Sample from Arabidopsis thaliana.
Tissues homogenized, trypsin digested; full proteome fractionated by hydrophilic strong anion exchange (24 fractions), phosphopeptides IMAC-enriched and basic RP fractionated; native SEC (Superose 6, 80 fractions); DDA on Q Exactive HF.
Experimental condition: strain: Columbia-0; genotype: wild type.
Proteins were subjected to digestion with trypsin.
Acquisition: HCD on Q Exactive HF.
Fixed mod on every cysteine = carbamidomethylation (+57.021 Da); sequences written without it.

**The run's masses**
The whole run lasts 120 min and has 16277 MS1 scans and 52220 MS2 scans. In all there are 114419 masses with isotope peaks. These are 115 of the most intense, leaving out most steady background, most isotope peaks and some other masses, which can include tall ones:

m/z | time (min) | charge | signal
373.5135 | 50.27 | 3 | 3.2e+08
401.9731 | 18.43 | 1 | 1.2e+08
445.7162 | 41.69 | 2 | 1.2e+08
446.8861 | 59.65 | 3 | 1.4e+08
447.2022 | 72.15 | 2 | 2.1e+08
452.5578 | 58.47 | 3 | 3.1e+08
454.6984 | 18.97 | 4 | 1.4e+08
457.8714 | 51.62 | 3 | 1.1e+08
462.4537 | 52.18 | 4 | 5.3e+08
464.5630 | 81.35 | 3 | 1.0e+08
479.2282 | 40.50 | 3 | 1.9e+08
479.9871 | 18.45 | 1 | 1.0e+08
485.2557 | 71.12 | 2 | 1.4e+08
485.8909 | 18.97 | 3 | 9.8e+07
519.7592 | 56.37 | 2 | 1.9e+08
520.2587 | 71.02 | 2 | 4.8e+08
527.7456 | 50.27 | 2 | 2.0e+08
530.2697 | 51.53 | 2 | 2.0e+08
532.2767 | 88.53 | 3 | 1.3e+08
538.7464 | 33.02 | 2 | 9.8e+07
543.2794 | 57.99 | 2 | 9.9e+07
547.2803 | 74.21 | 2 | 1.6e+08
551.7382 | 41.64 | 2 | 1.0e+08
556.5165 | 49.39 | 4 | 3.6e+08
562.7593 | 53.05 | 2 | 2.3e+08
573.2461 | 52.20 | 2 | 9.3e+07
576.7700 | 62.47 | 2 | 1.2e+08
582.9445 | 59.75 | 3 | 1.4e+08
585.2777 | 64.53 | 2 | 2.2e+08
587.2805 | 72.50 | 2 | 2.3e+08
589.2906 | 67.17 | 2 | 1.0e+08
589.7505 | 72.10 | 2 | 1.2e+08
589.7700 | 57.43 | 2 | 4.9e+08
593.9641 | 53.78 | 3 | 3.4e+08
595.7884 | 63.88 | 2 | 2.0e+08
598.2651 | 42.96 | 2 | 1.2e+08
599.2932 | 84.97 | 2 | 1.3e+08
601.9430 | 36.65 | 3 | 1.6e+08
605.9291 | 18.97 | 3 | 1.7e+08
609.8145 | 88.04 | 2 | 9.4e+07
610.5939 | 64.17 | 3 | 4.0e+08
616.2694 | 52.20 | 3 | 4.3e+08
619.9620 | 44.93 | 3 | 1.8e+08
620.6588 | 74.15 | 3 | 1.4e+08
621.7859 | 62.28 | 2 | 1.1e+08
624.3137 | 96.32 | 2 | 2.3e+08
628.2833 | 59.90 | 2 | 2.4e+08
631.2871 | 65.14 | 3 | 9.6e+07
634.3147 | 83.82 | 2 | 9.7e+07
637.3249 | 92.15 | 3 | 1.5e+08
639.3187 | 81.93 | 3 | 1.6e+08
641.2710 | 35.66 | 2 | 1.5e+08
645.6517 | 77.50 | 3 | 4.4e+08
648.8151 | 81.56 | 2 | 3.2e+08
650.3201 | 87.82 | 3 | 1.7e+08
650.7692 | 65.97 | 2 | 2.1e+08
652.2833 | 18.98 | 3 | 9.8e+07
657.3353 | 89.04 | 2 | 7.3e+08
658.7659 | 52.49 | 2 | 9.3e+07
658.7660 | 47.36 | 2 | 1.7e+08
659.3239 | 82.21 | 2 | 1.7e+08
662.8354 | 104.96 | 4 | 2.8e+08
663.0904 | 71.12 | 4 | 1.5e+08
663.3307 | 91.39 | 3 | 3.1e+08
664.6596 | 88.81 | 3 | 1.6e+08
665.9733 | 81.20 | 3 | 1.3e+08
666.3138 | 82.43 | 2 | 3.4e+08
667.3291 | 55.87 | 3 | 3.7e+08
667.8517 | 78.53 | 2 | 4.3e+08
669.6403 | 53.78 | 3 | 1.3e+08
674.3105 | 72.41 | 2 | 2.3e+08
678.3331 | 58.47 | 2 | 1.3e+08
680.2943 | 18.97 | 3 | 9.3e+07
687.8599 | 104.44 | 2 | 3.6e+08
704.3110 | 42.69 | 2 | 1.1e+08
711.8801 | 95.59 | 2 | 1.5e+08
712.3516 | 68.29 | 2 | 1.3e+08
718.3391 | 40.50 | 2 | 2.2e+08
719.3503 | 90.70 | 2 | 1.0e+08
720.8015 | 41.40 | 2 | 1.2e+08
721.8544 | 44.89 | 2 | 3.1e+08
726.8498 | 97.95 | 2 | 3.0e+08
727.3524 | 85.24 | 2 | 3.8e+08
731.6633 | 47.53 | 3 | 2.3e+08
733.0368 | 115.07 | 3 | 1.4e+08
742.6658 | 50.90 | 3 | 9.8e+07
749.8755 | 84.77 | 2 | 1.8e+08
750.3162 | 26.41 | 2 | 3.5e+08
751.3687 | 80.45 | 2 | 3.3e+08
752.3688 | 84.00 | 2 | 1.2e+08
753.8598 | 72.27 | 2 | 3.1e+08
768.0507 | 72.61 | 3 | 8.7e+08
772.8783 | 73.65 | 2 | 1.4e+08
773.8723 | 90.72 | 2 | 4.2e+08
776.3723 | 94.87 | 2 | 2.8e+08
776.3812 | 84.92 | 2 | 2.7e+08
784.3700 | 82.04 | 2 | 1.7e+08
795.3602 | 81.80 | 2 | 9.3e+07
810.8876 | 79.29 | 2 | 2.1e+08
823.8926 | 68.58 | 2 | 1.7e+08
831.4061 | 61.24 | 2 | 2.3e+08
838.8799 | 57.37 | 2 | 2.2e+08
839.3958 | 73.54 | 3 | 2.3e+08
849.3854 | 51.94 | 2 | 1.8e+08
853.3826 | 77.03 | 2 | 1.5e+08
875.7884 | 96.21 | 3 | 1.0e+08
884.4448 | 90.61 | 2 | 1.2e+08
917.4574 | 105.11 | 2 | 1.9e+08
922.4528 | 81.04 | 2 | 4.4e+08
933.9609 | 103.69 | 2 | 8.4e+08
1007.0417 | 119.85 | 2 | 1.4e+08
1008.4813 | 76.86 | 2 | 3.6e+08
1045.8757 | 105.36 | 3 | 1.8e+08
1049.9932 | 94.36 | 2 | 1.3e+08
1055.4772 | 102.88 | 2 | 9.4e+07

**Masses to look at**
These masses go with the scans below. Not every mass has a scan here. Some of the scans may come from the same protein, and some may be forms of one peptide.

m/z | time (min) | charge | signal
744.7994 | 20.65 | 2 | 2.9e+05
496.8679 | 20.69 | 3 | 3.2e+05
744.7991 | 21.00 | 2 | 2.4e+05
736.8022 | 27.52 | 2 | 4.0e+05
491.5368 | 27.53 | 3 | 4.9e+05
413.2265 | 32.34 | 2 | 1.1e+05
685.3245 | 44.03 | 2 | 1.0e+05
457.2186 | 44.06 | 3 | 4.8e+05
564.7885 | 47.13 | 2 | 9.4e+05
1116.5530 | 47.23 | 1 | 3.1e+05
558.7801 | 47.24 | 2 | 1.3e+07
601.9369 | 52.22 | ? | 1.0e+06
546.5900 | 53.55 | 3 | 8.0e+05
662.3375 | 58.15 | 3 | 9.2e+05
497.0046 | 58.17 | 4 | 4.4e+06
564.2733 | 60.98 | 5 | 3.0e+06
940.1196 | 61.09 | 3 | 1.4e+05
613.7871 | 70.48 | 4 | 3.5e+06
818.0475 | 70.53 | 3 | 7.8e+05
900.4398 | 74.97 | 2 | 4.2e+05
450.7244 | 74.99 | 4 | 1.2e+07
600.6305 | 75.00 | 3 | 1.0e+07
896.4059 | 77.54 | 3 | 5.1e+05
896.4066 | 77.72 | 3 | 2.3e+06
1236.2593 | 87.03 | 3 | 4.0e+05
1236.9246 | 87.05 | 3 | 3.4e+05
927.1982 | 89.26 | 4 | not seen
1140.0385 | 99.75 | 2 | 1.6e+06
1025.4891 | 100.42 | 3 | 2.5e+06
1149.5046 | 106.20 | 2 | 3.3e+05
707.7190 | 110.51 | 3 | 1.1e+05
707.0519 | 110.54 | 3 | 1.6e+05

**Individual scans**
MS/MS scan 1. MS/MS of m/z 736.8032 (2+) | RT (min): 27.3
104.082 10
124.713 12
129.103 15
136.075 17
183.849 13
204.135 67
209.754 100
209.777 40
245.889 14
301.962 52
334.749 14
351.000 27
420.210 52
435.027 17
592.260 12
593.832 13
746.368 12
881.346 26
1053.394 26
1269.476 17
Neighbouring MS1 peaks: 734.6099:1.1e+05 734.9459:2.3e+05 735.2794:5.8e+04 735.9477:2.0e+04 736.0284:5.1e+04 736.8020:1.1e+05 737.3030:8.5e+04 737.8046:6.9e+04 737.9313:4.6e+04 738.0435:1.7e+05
Ion assignments: 204.135 y(2) +GK, 420.210 y(4) +SE, 592.260 y(6) +GD, 881.346 b(7), 1053.394 b(9) +GD, 1269.476 b(11) +SE, 129.103 y(1)-H2O, 136.075 imm. Y
Putative IDs:
1) GREEMYDGDSEGK - 0.90

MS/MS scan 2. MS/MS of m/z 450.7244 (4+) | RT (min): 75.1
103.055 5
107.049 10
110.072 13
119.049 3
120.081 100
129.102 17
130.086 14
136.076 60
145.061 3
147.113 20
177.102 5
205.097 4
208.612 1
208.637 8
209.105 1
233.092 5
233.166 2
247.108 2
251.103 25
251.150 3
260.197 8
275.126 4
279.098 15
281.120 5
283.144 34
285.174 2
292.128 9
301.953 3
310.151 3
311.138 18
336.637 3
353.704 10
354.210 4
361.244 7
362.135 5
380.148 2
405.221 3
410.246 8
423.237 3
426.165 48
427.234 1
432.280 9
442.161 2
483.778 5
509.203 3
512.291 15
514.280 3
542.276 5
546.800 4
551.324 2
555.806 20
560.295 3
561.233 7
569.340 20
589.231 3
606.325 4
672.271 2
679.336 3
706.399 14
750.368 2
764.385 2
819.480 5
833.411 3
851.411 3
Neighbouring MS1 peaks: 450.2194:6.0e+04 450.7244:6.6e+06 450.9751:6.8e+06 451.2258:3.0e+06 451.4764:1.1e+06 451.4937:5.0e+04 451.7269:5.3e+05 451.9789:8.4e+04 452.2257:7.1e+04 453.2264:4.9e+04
Ion assignments: 147.113 y(1) +K, 260.197 y(2) +I, 361.244 y(3) +T, 432.280 y(4) +A, 569.340 y(5) +H, 285.174 y(5)^2, 706.399 y(6) +H, 353.704 y(6)^2, 819.480 y(7) +L, 410.246 y(7)^2, 483.778 y(8)^2 +F, 512.291 y(9)^2 +G, 555.806 y(10)^2 +S, 606.325 y(11)^2 +T, 311.138 b(2) +FY, 426.165 b(3) +D, 589.231 b(4) +Y, 129.102 y(1)-H2O, 130.086 y(1)-NH3, 551.324 y(5)-H2O, 546.800 y(10)-H2O^2, 672.271 b(5)-H2O, 283.144 a(2), 561.233 a(4), 145.061 SG internal, 177.102 GF-CO internal, 205.097 GF internal, 209.105 HA internal, 251.103 YD-CO internal, 251.150 LH internal, 275.126 HH internal, 279.098 YD internal, 292.128 SGF internal, 310.151 HAT internal, 362.135 DYT-H2O internal, 380.148 DYT internal, 423.237 HATI internal, 442.161 YDY internal, 110.072 imm. H, 120.081 imm. F, 136.076 imm. Y
Putative IDs:
1) FYDYTSGFLHHATIK - 0.99

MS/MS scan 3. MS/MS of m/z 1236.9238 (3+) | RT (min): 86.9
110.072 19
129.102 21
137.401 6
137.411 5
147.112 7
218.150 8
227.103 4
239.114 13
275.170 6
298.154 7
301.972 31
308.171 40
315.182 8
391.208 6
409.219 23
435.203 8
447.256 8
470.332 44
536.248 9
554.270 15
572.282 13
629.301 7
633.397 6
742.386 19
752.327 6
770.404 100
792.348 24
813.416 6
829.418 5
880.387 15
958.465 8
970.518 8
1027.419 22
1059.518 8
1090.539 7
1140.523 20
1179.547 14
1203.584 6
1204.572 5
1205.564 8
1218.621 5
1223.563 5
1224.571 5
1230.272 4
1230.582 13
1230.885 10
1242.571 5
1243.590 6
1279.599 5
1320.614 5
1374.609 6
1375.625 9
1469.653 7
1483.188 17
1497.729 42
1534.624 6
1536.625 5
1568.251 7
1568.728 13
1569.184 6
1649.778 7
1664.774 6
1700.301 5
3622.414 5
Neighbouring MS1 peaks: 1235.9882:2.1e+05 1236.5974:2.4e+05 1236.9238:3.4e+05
Ion assignments: 147.112 y(1) +K, 218.150 y(2) +A, 447.256 y(4) +TQ, 770.404 y(7) +PPE, 970.518 y(9) +SL, 1497.729 y(13), 813.416 y(14)^2 +K, 308.171 b(3) +VAH, 409.219 b(4) +T, 572.282 b(5) +Y, 629.301 b(6) +G, 742.386 b(7) +L, 829.418 b(8) +S, 958.465 b(9) +E, 1059.518 b(10) +T, 1279.599 b(12) +YG, 129.102 y(1)-H2O, 1205.564 y(21)-NH3^2, 391.208 b(4)-H2O, 554.270 b(5)-H2O, 1204.572 b(11)-H2O, 227.103 PE internal, 239.114 HT internal, 315.182 WK internal, 110.072 imm. H
Putative IDs:
1) VAHTYGLSETYGPSTVCAWKPEWDSLPPETQAK with an M+3 precursor - 0.99

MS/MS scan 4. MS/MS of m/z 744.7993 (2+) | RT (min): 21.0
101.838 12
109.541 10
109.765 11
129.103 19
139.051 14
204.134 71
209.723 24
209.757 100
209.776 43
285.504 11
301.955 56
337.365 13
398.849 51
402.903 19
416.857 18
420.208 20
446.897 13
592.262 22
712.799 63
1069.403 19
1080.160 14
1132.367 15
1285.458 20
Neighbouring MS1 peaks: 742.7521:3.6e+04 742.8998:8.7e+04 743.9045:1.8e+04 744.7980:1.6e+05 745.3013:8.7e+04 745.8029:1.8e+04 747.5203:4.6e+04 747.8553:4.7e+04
Relative to scan 1, this peptide measures about 15.99 Da heavier. Recurring here: that scan's y(2), y(4) and y(6). Moved by the same mass: scan 1's b(9) to 1069.403, b(11) to 1285.458.
Ion assignments: 204.134 y(2) +GK, 420.208 y(4) +SE, 592.262 y(6) +GD, 1069.403 b(9), 1285.458 b(11) +SE, 129.103 y(1)-H2O, 712.799 prec-CH4SO^2
Putative IDs:
1) GREEM[+15.9949]YDGDSEGK - 0.90

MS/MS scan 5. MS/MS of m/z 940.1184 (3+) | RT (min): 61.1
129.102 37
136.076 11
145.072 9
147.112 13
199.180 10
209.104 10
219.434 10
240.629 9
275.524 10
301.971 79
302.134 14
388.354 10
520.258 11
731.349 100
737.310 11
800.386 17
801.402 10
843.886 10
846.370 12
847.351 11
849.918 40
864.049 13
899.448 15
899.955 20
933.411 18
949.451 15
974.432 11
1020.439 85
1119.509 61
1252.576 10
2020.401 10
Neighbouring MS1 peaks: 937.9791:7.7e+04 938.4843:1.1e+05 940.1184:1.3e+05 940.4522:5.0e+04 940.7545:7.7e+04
Ion assignments: 731.349 y(6), 846.370 y(7) +D, 933.411 y(8) +S, 1020.439 y(9) +S, 1119.509 y(10) +V, 129.102 b(2)^2 +KK, 800.386 b(14)^2, 849.918 b(15)^2 +V, 899.448 b(16)^2 +V, 136.076 imm. Y, 899.955 b(16)^2+i
Putative IDs:
1) KKEEAIEHLGADDYVVSSDPAEMQR with an M+1 precursor - 0.90

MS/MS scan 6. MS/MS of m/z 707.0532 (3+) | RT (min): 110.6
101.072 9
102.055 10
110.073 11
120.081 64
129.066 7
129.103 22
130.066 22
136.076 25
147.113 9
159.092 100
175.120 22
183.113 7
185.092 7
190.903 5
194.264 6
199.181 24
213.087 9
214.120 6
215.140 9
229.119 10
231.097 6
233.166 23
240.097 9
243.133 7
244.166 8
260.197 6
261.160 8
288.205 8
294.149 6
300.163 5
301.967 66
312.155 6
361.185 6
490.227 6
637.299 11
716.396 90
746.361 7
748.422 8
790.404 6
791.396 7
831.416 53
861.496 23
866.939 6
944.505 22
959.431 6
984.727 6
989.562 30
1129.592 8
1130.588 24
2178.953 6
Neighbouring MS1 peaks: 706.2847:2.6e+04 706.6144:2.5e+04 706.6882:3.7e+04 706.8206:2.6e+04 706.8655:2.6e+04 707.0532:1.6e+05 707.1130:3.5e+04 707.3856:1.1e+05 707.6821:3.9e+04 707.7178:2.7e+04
Ion assignments: 175.120 y(1) +R, 288.205 y(2) +L, 716.396 y(6), 831.416 y(7) +D, 944.505 y(8) +L, 1130.588 y(9) +W, 748.422 b(7), 861.496 b(8) +L, 989.562 b(9) +Q, 185.092 DP-CO internal, 213.087 DP internal, 215.140 EL-CO internal, 229.119 LD internal, 231.097 TE internal, 243.133 EL internal, 101.072 imm. Q, 102.055 imm. E, 110.073 imm. H, 159.092 imm. W
Putative IDs:
1) VPVHIMALQWLDPTTELR - 0.90

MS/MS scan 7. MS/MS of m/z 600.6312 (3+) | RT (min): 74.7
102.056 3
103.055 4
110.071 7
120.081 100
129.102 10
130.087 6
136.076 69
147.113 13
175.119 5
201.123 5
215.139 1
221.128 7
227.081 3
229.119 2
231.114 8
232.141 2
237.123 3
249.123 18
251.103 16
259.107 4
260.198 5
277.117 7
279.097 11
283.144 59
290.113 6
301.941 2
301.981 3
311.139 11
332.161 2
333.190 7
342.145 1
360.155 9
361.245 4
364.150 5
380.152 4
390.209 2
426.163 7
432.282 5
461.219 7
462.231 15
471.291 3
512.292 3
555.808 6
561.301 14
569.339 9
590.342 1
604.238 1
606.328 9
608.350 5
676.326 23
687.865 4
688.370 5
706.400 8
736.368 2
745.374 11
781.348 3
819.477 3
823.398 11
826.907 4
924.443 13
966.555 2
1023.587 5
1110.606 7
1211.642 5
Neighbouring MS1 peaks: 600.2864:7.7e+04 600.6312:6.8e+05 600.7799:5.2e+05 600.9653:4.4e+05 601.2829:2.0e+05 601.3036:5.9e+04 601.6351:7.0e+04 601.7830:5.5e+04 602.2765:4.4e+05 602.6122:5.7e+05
Same neutral mass as scan 2, at another charge and at about the same time. The peaks in common include scan 2's y(3), y(4), y(5), y(6), y(7), y(9)^2, y(10)^2 and y(11)^2.
Ion assignments: 147.113 y(1) +K, 260.198 y(2) +I, 361.245 y(3) +T, 432.282 y(4) +A, 569.339 y(5) +H, 706.400 y(6) +H, 819.477 y(7) +L, 966.555 y(8) +F, 1023.587 y(9) +G, 512.292 y(9)^2, 1110.606 y(10) +S, 555.808 y(10)^2, 1211.642 y(11) +T, 606.328 y(11)^2, 687.865 y(12)^2 +Y, 745.374 y(13)^2 +D, 826.907 y(14)^2 +Y, 311.139 b(2) +FY, 426.163 b(3) +D, 129.102 y(1)-H2O, 130.087 y(1)-NH3, 736.368 y(13)-H2O^2, 283.144 a(2), 215.139 TI internal, 251.103 YD-CO internal, 279.097 YD internal, 110.071 imm. H, 120.081 imm. F, 136.076 imm. Y, 688.370 y(12)^2+i
Putative IDs:
1) FYDYTSGFLHHATIK - 0.99
Another precursor seems to contribute: EFTFDVETGR (2+, m/z 600.78): 175.119 y(1), 232.141 y(2), 277.117 b(2), 333.190 y(3), 462.231 y(4), 561.301 y(5), 676.326 y(6), 823.398 y(7), 924.443 y(8)

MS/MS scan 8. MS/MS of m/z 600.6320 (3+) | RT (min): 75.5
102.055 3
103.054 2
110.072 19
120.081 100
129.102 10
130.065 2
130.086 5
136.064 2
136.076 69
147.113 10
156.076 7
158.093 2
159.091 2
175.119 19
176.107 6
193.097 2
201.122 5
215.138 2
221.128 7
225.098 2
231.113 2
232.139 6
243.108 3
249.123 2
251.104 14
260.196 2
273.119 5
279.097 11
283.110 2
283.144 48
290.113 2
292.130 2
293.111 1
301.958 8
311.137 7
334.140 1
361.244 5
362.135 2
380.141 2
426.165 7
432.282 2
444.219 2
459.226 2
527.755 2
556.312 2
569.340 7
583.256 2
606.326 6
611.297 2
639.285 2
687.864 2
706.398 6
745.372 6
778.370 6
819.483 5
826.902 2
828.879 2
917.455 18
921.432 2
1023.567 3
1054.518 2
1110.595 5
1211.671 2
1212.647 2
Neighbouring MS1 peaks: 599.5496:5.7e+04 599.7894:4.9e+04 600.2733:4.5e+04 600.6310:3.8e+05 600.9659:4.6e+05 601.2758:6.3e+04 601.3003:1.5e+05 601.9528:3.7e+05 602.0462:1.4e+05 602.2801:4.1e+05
Same precursor as scan 7. Shared peaks include scan 7's y(6), y(7), y(9), y(10), y(11)^2, y(12)^2, y(13)^2 and y(14)^2.
Ion assignments: 147.113 y(1) +K, 260.196 y(2) +I, 361.244 y(3) +T, 432.282 y(4) +A, 569.340 y(5) +H, 706.398 y(6) +H, 819.483 y(7) +L, 1023.567 y(9) +GF, 1110.595 y(10) +S, 1211.671 y(11) +T, 606.326 y(11)^2, 687.864 y(12)^2 +Y, 745.372 y(13)^2 +D, 826.902 y(14)^2 +Y, 311.137 b(2) +FY, 426.165 b(3) +D, 129.102 y(1)-H2O, 130.086 y(1)-NH3, 283.144 a(2), 215.138 TI internal, 251.104 YD-CO internal, 279.097 YD internal, 292.130 SGF internal, 110.072 imm. H, 120.081 imm. F, 136.076 imm. Y
Putative IDs:
1) FYDYTSGFLHHATIK - 0.99

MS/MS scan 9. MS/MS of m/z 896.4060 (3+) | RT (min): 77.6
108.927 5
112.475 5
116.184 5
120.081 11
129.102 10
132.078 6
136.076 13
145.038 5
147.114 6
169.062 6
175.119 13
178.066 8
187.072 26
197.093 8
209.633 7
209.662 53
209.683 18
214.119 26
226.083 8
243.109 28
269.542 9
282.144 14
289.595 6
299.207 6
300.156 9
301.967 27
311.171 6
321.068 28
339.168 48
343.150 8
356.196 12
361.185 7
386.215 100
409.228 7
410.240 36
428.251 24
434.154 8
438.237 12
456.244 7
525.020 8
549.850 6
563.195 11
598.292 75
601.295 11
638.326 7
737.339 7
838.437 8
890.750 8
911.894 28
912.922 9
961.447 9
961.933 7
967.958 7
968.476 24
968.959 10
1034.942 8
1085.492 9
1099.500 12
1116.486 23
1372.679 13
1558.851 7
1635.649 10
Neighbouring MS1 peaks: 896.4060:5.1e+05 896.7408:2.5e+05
Ion assignments: 175.119 y(1) +R, 386.215 y(3) +PN, 598.292 y(5) +PD, 737.339 y(13)^2, 911.894 y(16)^2 +SFD, 961.447 y(17)^2 +V, 1034.942 y(18)^2 +M[+15.9949], 1116.486 y(19)^2 +Y, 187.072 b(2) +EG, 300.156 b(3) +L, 456.244 b(5) +GV, 1099.500 b(10), 169.062 b(2)-H2O, 282.144 b(3)-H2O, 339.168 b(4)-H2O, 438.237 b(5)-H2O, 601.295 b(6)-H2O, 1085.492 b(20)-NH3^2, 428.251 a(5), 120.081 imm. F, 136.076 imm. Y
Putative IDs:
1) EGLGVYM[+15.9949]VSFDRPGYAESDPDPNR - 0.90

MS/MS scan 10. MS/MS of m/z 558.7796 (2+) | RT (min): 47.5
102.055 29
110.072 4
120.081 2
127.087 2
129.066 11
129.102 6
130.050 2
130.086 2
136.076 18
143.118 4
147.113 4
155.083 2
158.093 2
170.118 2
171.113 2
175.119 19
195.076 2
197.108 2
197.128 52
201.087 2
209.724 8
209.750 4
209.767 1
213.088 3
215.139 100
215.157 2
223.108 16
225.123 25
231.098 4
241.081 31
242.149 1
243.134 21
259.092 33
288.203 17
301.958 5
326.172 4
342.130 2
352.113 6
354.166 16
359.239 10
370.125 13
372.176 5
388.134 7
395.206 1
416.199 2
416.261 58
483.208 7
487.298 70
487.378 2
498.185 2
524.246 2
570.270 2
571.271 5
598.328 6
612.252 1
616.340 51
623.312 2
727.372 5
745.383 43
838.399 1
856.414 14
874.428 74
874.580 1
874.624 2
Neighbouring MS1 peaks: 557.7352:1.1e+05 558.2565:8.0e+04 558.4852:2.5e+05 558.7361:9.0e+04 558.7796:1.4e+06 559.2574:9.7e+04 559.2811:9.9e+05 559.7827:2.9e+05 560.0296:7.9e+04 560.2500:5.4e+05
Ion assignments: 175.119 y(1) +R, 288.203 y(2) +L, 359.239 y(3) +A, 416.261 y(4) +G, 487.298 y(5) +A, 616.340 y(6) +E, 745.383 y(7) +E, 874.428 y(8) +E, 243.134 b(2) +EI, 372.176 b(3) +E, 158.093 y(1)-NH3, 598.328 y(6)-H2O, 727.372 y(7)-H2O, 856.414 y(8)-H2O, 225.123 b(2)-H2O, 354.166 b(3)-H2O, 483.208 b(4)-H2O, 612.252 b(5)-H2O, 102.055 a(1), 215.139 a(2), 129.066 AG internal, 201.087 EA internal, 231.098 EE-CO internal, 241.081 EE-H2O internal, 242.149 GAL internal, 259.092 EE internal, 370.125 EEE-H2O internal, 388.134 EEE internal
Putative IDs:
1) EIEEEAGALR - 0.99

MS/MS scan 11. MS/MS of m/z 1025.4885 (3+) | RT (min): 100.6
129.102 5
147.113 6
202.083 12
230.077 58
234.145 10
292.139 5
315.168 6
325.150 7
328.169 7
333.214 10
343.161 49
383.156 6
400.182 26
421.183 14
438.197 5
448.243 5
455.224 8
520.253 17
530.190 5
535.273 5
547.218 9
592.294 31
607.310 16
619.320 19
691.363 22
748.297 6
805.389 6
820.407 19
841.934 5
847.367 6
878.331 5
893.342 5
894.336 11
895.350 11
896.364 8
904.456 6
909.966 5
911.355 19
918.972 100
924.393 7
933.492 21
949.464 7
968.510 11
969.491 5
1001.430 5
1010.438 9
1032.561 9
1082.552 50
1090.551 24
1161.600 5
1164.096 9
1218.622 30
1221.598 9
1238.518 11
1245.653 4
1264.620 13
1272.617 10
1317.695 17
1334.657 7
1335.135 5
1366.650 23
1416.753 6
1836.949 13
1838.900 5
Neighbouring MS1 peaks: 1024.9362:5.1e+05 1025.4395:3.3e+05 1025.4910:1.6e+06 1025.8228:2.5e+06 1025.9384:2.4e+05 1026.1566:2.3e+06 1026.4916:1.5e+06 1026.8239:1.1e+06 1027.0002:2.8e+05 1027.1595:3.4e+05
Ion assignments: 147.113 y(1) +K, 234.145 y(2) +S, 333.214 y(3) +V, 448.243 y(4) +D, 535.273 y(5) +S, 592.294 y(6) +G, 691.363 y(7) +V, 820.407 y(8) +E, 933.492 y(9) +L, 1032.561 y(10) +V, 1161.600 y(11) +E, 1218.622 y(12) +G, 1317.695 y(13) +V, 1416.753 y(14) +V, 841.934 y(16)^2 +HE, 1836.949 y(18) +PG, 918.972 y(18)^2, 968.510 y(19)^2 +V, 1082.552 y(21)^2 +PM, 1264.620 y(24)^2 +SNY, 1366.650 y(26)^2 +GM[+15.9949], 230.077 b(2) +ND, 343.161 b(3) +L, 400.182 b(4) +G, 547.218 b(5) +M[+15.9949], 748.297 b(7) +SN, 911.355 b(8) +Y, 1238.518 b(11) +PMV, 129.102 y(1)-H2O, 909.966 y(18)-H2O^2, 1334.657 y(26)-CH4SO^2, 325.150 b(3)-H2O, 383.156 b(4)-NH3, 530.190 b(5)-NH3, 893.342 b(8)-H2O, 894.336 b(8)-NH3, 202.083 a(2), 315.168 a(3), 292.139 PGH internal, 328.169 PMV internal, 421.183 PGHE internal, 520.253 PGHEV internal, 619.320 PGHEVV internal
Putative IDs:
1) NDLGM[+15.9949]SNYPMVPGHEVVGEVLEVGSDVSK - 0.99

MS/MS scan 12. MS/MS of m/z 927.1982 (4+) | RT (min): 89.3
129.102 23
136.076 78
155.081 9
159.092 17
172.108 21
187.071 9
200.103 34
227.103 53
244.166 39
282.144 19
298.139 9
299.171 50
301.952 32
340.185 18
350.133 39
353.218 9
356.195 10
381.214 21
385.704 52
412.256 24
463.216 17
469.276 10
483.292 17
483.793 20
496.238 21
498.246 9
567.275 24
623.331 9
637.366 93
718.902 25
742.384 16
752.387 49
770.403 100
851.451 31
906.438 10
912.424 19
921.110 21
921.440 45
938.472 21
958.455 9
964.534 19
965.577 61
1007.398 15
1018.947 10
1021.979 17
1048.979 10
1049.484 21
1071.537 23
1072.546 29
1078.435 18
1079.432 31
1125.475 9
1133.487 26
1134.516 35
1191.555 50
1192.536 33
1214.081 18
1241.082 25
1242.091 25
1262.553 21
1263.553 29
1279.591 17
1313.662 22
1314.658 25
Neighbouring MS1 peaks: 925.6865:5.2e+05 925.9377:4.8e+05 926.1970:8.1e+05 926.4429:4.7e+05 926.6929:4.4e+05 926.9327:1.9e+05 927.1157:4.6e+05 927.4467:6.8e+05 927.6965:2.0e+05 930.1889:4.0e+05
Ion assignments: 770.403 y(7), 385.704 y(7)^2, 906.438 y(15)^2, 1021.979 y(17)^2 +CA, 1214.081 y(21)^2, 742.384 b(7), 958.455 b(9) +SE, 1279.591 b(12) +TYG, 912.424 b(17)^2, 129.102 y(1)-H2O, 752.387 y(7)-H2O, 136.076 imm. Y, 159.092 imm. W
Putative IDs:
1) VAHTYGLSETYGPSTVCAWKPEWDSLPPETQAK - 0.90
Another precursor seems to contribute: QAVVDAVESGHIGGYSGDVWDPQPAPK (3+, m/z 927.12): 200.103 b(2), 244.166 y(2), 299.171 b(3), 412.256 y(4), 637.366 y(6), 938.472 y(8)

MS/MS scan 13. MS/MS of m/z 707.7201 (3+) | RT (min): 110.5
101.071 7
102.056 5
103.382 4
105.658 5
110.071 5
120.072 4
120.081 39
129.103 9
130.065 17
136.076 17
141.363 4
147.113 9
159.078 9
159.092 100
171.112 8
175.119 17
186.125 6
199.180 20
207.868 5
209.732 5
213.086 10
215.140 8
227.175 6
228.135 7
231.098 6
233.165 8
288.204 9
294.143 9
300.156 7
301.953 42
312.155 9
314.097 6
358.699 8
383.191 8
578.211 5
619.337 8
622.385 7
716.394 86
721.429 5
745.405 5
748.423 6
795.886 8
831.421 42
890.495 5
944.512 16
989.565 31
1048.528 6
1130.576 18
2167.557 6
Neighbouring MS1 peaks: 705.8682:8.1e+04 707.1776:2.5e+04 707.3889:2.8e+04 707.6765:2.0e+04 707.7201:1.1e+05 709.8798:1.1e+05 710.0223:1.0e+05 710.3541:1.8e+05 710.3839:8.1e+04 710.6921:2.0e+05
Ion assignments: 175.119 y(1) +R, 288.204 y(2) +L, 619.337 y(5) +TTE, 716.394 y(6) +P, 358.699 y(6)^2, 831.421 y(7) +D, 944.512 y(8) +L, 1130.576 y(9) +W, 748.423 b(7), 989.565 b(9) +LQ, 213.086 DP internal, 231.098 TE internal, 300.156 PTT internal, 101.071 imm. Q, 102.056 imm. E, 110.071 imm. H, 159.092 imm. W
Putative IDs:
1) VPVHIMALQWLDPTTELR with an M+2 precursor - 0.90

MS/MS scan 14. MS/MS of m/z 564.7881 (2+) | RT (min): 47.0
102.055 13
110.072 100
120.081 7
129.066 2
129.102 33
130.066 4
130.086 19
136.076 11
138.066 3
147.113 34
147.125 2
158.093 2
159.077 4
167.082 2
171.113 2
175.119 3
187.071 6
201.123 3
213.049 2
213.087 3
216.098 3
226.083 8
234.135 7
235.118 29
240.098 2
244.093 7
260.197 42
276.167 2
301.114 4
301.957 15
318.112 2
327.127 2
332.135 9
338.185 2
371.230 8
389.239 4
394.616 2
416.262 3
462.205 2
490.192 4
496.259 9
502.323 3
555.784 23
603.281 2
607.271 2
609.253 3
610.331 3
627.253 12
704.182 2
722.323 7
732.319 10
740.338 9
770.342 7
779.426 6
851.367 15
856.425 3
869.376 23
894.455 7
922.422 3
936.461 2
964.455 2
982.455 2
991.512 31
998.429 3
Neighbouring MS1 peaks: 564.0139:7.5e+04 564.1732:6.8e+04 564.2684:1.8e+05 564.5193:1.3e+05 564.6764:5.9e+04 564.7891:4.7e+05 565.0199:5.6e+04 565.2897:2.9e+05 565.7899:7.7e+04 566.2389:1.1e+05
Ion assignments: 147.113 y(1) +K, 260.197 y(2) +I, 389.239 y(3) +E, 502.323 y(4) +I, 779.426 y(6) +NY, 894.455 y(7) +D, 991.512 y(8) +P, 496.259 y(8)^2, 235.118 b(2) +HP, 627.253 b(5) +DNY, 740.338 b(6) +I, 869.376 b(7) +E, 982.455 b(8) +I, 129.102 y(1)-H2O, 130.086 y(1)-NH3, 371.230 y(3)-H2O, 332.135 b(3)-H2O, 722.323 b(6)-H2O, 851.367 b(7)-H2O, 964.455 b(8)-H2O, 555.784 prec-H2O^2, 213.087 PD internal, 327.127 PDN internal, 490.192 PDNY internal, 603.281 PDNYI internal, 732.319 PDNYIE internal, 102.055 imm. E, 110.072 imm. H, 136.076 imm. Y
Putative IDs:
1) HPDNYIEIK - 0.99

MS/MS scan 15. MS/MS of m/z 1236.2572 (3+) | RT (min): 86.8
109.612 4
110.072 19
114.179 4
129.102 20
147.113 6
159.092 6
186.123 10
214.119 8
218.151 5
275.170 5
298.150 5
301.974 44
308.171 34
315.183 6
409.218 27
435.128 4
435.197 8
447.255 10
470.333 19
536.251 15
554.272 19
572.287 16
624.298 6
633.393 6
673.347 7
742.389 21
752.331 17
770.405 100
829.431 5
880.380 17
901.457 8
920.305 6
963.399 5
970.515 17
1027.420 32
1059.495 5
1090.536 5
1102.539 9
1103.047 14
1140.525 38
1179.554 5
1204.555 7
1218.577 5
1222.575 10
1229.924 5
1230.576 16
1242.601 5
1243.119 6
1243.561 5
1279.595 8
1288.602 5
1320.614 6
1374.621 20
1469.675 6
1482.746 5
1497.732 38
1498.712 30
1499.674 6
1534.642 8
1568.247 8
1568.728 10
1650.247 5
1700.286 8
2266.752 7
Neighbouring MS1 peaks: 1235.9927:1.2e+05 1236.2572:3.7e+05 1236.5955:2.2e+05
Ion assignments: 147.113 y(1) +K, 218.151 y(2) +A, 447.255 y(4) +TQ, 673.347 y(6) +PE, 770.405 y(7) +P, 970.515 y(9) +SL, 1497.732 y(13), 1242.601 y(22)^2, 308.171 b(3) +VAH, 409.218 b(4) +T, 572.287 b(5) +Y, 742.389 b(7) +GL, 829.431 b(8) +S, 1059.495 b(10) +ET, 1222.575 b(11) +Y, 1279.595 b(12) +G, 129.102 y(1)-H2O, 554.272 b(5)-H2O, 1204.555 b(11)-H2O, 1229.924 prec-H2O^3, 315.183 WK internal, 624.298 PPETQA internal, 110.072 imm. H, 159.092 imm. W
Putative IDs:
1) VAHTYGLSETYGPSTVCAWKPEWDSLPPETQAK with an M+1 precursor - 0.90

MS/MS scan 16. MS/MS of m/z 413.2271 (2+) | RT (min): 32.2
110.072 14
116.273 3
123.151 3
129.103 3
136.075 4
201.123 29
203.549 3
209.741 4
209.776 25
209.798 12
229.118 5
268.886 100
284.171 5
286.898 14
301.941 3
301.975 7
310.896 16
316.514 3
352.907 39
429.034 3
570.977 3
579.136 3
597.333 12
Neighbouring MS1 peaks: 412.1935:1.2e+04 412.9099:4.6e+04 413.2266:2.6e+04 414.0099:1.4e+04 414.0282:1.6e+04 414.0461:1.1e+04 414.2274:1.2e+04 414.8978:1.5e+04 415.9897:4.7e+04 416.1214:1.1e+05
Ion assignments: none
Putative IDs: unassigned

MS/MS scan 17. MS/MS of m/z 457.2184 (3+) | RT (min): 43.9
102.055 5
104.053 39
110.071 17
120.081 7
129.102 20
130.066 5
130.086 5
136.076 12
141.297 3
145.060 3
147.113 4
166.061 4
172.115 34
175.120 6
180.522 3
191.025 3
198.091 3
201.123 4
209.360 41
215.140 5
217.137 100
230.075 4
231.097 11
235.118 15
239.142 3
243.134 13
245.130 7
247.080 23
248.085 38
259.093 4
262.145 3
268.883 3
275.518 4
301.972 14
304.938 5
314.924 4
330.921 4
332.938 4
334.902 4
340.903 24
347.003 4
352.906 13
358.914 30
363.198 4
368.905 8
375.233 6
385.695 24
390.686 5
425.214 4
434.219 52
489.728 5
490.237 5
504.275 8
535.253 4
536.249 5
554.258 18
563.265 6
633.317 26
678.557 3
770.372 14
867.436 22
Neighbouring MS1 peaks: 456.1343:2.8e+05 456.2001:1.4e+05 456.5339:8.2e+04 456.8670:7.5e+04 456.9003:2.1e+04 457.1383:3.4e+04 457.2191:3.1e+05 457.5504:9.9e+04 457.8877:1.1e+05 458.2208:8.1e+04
Ion assignments: 175.120 y(1) +R, 375.233 y(3) +LS, 504.275 y(4) +E, 633.317 y(5) +E, 770.372 y(6) +H, 385.695 y(6)^2, 867.436 y(7) +P, 434.219 y(7)^2, 563.265 y(9)^2 +EE, 245.130 b(2) +MI, 425.214 y(7)-H2O^2, 489.728 y(8)-H2O^2, 490.237 y(8)-NH3^2, 554.258 y(9)-H2O^2, 217.137 a(2), 201.123 LS internal, 215.140 IE-CO internal, 231.097 EE-CO internal, 235.118 PH internal, 243.134 IE internal, 259.093 EE internal, 102.055 imm. E, 104.053 imm. M, 110.071 imm. H
Putative IDs:
1) MIEEPHEELSR - 0.99

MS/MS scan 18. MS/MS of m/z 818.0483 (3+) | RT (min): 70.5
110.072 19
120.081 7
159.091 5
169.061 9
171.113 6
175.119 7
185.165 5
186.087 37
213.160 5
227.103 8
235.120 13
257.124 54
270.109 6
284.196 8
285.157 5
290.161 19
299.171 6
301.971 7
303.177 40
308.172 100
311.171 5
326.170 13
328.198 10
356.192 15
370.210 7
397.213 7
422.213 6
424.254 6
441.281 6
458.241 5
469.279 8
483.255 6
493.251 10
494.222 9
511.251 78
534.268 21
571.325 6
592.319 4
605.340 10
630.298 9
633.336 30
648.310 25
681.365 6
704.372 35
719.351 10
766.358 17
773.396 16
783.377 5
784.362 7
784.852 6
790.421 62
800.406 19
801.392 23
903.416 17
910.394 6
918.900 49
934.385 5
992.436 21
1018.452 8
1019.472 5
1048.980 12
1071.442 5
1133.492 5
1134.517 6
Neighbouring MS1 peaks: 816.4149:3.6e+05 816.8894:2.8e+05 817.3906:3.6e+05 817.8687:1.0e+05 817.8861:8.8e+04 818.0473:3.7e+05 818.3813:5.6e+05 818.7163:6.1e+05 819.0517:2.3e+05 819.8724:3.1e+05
Ion assignments: 175.119 y(1) +R, 303.177 y(2) +Q, 766.358 y(6), 903.416 y(7) +H, 1018.452 y(8) +D, 1133.492 y(9) +D, 784.362 y(13)^2, 918.900 y(16)^2 +PGD, 992.436 y(17)^2 +F, 1048.980 y(18)^2 +L, 186.087 b(2) +GQ, 257.124 b(3) +A, 356.192 b(4) +V, 469.279 b(5) +L, 910.394 y(16)-NH3^2, 169.061 b(2)-NH3, 328.198 a(4), 441.281 a(5), 270.109 PGD internal, 284.196 AVL internal, 299.171 QAV internal, 110.072 imm. H, 120.081 imm. F
Putative IDs:
1) GQAVLFPGDLSYADDHPNHDQR - 0.99

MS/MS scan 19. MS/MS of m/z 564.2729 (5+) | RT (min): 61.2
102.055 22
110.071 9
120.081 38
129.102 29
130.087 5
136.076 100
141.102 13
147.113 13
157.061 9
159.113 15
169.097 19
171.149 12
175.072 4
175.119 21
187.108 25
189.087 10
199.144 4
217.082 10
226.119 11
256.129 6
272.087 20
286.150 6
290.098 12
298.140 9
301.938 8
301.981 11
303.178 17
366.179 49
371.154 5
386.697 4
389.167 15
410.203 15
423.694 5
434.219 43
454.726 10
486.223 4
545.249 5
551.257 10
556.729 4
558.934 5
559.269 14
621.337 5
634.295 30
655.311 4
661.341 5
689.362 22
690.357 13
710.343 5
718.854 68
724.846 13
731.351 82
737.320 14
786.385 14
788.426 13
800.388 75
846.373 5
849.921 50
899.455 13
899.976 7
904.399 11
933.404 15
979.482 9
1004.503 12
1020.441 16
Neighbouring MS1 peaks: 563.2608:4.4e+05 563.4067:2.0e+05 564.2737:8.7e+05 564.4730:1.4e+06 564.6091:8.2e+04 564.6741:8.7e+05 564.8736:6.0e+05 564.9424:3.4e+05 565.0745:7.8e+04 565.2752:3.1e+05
Ion assignments: 175.119 y(1) +R, 303.178 y(2) +Q, 434.219 y(3) +M, 634.295 y(5) +AE, 731.351 y(6) +P, 366.179 y(6)^2, 846.373 y(7) +D, 423.694 y(7)^2, 933.404 y(8) +S, 1020.441 y(9) +S, 129.102 b(2)^2 +KK, 661.341 b(12)^2, 718.854 b(13)^2 +D, 800.388 b(14)^2 +Y, 849.921 b(15)^2 +V, 899.455 b(16)^2 +V, 286.150 y(2)-NH3, 545.249 y(4)-H2O, 551.257 y(10)-H2O^2, 710.343 b(13)-NH3^2, 141.102 PA-CO internal, 157.061 SS-H2O internal, 159.113 VS-CO internal, 169.097 PA internal, 171.149 VV-CO internal, 175.072 SS internal, 187.108 VS internal, 199.144 VV internal, 272.087 SSD-H2O internal, 290.098 SSD internal, 298.140 PAE internal, 371.154 SDPA internal, 389.167 VSSD internal, 102.055 imm. E, 110.071 imm. H, 136.076 imm. Y
Putative IDs:
1) KKEEAIEHLGADDYVVSSDPAEMQR - 0.99

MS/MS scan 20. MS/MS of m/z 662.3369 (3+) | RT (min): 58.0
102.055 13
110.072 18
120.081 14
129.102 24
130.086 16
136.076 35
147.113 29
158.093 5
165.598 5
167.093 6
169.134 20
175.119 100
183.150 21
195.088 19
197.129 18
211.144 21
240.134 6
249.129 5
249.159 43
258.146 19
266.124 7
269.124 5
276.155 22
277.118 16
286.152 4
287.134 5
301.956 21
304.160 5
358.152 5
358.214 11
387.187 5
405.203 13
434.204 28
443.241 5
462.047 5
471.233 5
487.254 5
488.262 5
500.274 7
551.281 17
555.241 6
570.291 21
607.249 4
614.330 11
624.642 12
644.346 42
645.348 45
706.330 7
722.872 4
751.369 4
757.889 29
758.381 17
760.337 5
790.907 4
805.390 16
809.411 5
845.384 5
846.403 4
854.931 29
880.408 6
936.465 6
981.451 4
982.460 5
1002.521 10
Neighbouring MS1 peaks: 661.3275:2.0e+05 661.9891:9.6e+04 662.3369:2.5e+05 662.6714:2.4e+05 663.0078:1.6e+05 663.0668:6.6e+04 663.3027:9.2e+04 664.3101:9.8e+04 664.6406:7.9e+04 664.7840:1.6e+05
Ion assignments: 147.113 y(1) +K, 276.155 y(2) +E, 405.203 y(3) +E, 500.274 y(8)^2, 614.330 y(10)^2 +VE, 757.889 y(13)^2 +ATD, 551.281 y(14)^3 +H, 854.931 y(15)^2 +G, 570.291 y(15)^3, 936.465 y(16)^2 +Y, 624.642 y(16)^3, 471.233 b(4), 790.907 b(14)^2, 129.102 y(1)-H2O, 130.086 y(1)-NH3, 258.146 y(2)-H2O, 387.187 y(3)-H2O, 846.403 y(15)-NH3^2, 249.159 a(2), 443.241 a(4), 266.124 GHA internal, 358.152 YGH internal, 102.055 imm. E, 110.072 imm. H, 136.076 imm. Y
Putative IDs:
1) IYGHATDVEIRPLDEEK - 0.99

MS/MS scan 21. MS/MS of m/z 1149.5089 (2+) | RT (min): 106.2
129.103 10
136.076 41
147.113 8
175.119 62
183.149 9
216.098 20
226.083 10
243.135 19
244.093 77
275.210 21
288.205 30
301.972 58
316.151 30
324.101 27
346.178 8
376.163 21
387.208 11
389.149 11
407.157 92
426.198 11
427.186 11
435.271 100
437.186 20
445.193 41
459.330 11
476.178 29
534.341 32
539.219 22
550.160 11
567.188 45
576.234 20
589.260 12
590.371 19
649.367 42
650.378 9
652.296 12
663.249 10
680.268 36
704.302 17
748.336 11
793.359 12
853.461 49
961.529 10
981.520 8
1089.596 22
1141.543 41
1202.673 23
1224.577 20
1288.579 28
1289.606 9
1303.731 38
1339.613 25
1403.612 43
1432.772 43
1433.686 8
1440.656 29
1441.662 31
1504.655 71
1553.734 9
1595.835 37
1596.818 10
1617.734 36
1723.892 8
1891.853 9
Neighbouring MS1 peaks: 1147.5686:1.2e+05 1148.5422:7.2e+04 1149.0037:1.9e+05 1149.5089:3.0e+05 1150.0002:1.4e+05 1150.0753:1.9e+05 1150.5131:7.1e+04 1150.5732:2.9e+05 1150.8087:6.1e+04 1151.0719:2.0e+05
Ion assignments: 175.119 y(1) +R, 288.205 y(2) +I, 435.271 y(3) +F, 534.341 y(4) +V, 649.367 y(5) +D, 853.461 y(7) +GF, 981.520 y(8) +Q, 1141.543 y(9) +C, 1288.579 y(10) +M[+15.9949], 1403.612 y(11) +D, 1504.655 y(12) +T, 1617.734 y(13) +L, 244.093 b(2) +NE, 407.157 b(3) +Y, 567.188 b(4) +C, 680.268 b(5) +L, 793.359 b(6) +L, 1224.577 y(10)-CH4SO, 1339.613 y(11)-CH4SO, 1440.656 y(12)-CH4SO, 1553.734 y(13)-CH4SO, 226.083 b(2)-H2O, 389.149 b(3)-H2O, 550.160 b(4)-NH3, 663.249 b(5)-NH3, 216.098 a(2), 324.101 YC internal, 387.208 CLL internal, 437.186 YCL internal, 136.076 imm. Y, 1441.662 y(12)-CH4SO+i
Putative IDs:
1) NEYCLLTDM[+15.9949]CQGFDVFIR with an M+1 precursor - 0.99

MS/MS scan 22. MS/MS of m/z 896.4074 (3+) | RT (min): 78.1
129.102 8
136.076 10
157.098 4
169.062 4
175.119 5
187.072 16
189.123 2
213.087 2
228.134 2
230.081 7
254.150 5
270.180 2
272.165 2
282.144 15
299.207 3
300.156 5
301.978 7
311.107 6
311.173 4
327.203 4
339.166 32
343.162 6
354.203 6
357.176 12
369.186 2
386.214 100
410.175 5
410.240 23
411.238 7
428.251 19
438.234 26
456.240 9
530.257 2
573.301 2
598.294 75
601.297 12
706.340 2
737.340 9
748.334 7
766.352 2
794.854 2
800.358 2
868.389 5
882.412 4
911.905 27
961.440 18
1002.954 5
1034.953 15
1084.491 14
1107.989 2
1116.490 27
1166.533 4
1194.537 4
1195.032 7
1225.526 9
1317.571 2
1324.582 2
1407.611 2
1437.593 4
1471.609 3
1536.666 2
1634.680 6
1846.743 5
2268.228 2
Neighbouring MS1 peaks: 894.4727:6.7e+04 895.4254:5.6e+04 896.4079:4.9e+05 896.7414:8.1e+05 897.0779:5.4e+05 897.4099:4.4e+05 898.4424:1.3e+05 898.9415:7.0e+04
The same precursor as scan 9. Shared peaks include scan 9's y(1), y(3), y(5), y(13)^2, y(16)^2, y(17)^2, y(18)^2 and y(19)^2.
Ion assignments: 175.119 y(1) +R, 386.214 y(3) +PN, 598.294 y(5) +PD, 800.358 y(7) +SD, 1317.571 y(12), 737.340 y(13)^2 +R, 794.854 y(14)^2 +D, 868.389 y(15)^2 +F, 911.905 y(16)^2 +S, 961.440 y(17)^2 +V, 1034.953 y(18)^2 +M[+15.9949], 1116.490 y(19)^2 +Y, 1194.537 y(21)^2 +GV, 187.072 b(2) +EG, 300.156 b(3) +L, 357.176 b(4) +G, 766.352 b(7) +VYM[+15.9949], 369.186 y(3)-NH3, 1002.954 y(18)-CH4SO^2, 1084.491 y(19)-CH4SO^2, 169.062 b(2)-H2O, 282.144 b(3)-H2O, 339.166 b(4)-H2O, 438.234 b(5)-H2O, 601.297 b(6)-H2O, 748.334 b(7)-H2O, 129.102 GV-CO internal, 157.098 GV internal, 213.087 DP internal, 228.134 GLG internal, 270.180 LGV internal, 311.107 YM[+15.9949] internal, 327.203 GLGV internal, 410.175 VYM[+15.9949] internal, 136.076 imm. Y, 1195.032 y(21)^2+i
Putative IDs:
1) EGLGVYM[+15.9949]VSFDRPGYAESDPDPNR - 0.99

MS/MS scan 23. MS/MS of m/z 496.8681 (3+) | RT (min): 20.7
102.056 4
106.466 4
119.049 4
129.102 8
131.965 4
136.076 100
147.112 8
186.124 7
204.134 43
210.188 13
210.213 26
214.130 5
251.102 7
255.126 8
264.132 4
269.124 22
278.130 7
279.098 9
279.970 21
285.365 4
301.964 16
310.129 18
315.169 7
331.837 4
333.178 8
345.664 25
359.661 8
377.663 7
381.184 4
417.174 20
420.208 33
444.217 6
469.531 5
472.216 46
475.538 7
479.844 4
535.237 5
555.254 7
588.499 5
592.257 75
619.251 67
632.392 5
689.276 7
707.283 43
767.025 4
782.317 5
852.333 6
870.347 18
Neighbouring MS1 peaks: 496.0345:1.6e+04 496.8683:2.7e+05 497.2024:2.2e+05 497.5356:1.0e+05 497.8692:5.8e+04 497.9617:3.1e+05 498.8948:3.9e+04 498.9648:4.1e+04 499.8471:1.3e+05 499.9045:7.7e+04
Same neutral mass as scan 4, in a different charge state and at about the same time. Shared peaks include that scan's y(2), y(4) and y(6).
Ion assignments: 147.112 y(1) +K, 204.134 y(2) +G, 333.178 y(3) +E, 420.208 y(4) +S, 535.237 y(5) +D, 592.257 y(6) +G, 707.283 y(7) +D, 870.347 y(8) +Y, 214.130 b(2) +GR, 472.216 b(4) +EE, 619.251 b(5) +M[+15.9949], 310.129 b(5)^2, 782.317 b(6) +Y, 129.102 y(1)-H2O, 186.124 y(2)-H2O, 315.169 y(3)-H2O, 689.276 y(7)-H2O, 852.333 y(8)-H2O, 555.254 b(5)-CH4SO, 444.217 a(4), 475.538 prec-CH4SO^3, 251.102 YD-CO internal, 279.098 YD internal, 102.056 imm. E, 136.076 imm. Y
Putative IDs:
1) GREEM[+15.9949]YDGDSEGK - 0.99

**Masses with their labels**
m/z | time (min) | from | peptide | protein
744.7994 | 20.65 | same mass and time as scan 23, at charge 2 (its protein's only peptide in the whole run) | GREEM[+15.9949]YDGDSEGK | NPF7.3 (rests on one peptide)
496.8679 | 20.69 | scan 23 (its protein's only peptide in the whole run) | GREEM[+15.9949]YDGDSEGK | NPF7.3 (rests on one peptide)
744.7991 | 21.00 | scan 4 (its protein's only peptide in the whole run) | GREEM[+15.9949]YDGDSEGK | NPF7.3 (rests on one peptide)
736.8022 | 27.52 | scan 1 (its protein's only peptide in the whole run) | GREEMYDGDSEGK | NPF7.3 (rests on one peptide)
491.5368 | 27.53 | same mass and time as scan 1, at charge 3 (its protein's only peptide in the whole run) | GREEMYDGDSEGK | NPF7.3 (rests on one peptide)
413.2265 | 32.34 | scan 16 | unlabelled | -
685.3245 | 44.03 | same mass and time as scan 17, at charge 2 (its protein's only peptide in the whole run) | MIEEPHEELSR | PRH (rests on one peptide)
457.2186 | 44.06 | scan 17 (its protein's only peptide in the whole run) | MIEEPHEELSR | PRH (rests on one peptide)
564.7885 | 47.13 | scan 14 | HPDNYIEIK | AAE7
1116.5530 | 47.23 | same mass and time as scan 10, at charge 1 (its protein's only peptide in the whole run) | EIEEEAGALR | PABN1 (rests on one peptide)
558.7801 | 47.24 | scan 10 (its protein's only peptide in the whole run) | EIEEEAGALR | PABN1 (rests on one peptide)
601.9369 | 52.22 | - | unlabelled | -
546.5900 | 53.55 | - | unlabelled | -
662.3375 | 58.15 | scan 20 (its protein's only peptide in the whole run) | IYGHATDVEIRPLDEEK | hypothetical protein (A0A654EDP4) (rests on one peptide)
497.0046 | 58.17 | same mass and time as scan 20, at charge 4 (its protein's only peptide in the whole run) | IYGHATDVEIRPLDEEK | hypothetical protein (A0A654EDP4) (rests on one peptide)
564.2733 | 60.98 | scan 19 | KKEEAIEHLGADDYVVSSDPAEMQR | CAD4
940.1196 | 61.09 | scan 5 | KKEEAIEHLGADDYVVSSDPAEMQR with an M+1 precursor | CAD4
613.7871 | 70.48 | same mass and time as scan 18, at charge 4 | GQAVLFPGDLSYADDHPNHDQR | PAP25
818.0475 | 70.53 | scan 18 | GQAVLFPGDLSYADDHPNHDQR | PAP25
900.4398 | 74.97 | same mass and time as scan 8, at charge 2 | FYDYTSGFLHHATIK | PAP25
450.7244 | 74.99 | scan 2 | FYDYTSGFLHHATIK | PAP25
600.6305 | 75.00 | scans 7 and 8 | FYDYTSGFLHHATIK | PAP25
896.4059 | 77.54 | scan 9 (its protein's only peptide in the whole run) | EGLGVYM[+15.9949]VSFDRPGYAESDPDPNR | hypothetical protein (A0A178VZS0) (rests on one peptide)
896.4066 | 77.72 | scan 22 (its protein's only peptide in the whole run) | EGLGVYM[+15.9949]VSFDRPGYAESDPDPNR | hypothetical protein (A0A178VZS0) (rests on one peptide)
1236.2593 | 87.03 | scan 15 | VAHTYGLSETYGPSTVCAWKPEWDSLPPETQAK with an M+1 precursor | AAE7
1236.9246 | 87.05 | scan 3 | VAHTYGLSETYGPSTVCAWKPEWDSLPPETQAK with an M+3 precursor | AAE7
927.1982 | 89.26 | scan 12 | VAHTYGLSETYGPSTVCAWKPEWDSLPPETQAK | AAE7
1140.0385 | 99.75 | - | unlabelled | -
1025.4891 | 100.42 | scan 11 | NDLGM[+15.9949]SNYPMVPGHEVVGEVLEVGSDVSK | CAD4
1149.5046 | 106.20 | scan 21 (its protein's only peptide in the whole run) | NEYCLLTDM[+15.9949]CQGFDVFIR with an M+1 precursor | At4g17830 (rests on one peptide)
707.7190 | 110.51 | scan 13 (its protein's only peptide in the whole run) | VPVHIMALQWLDPTTELR with an M+2 precursor | CHX28 (rests on one peptide)
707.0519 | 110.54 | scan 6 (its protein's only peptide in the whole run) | VPVHIMALQWLDPTTELR | CHX28 (rests on one peptide)

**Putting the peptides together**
- Scans 2, 7, 8 and 18: 2 peptides of Purple acid phosphatase 25 (PAP25, O23244). These scans cover residues 108-122 and 184-205 of its 466 residues.
- Scans 3, 12, 14 and 15: 2 peptides of Acetate/butyrate--CoA ligase AAE7, peroxisomal (AAE7, Q8VZF1). These scans cover residues 339-371 and 443-451 of its 569 residues.
- Scans 5, 11 and 19: 2 peptides of Cinnamyl alcohol dehydrogenase 4 (CAD4, P48523). These scans cover residues 57-85 and 217-241 of its 365 residues.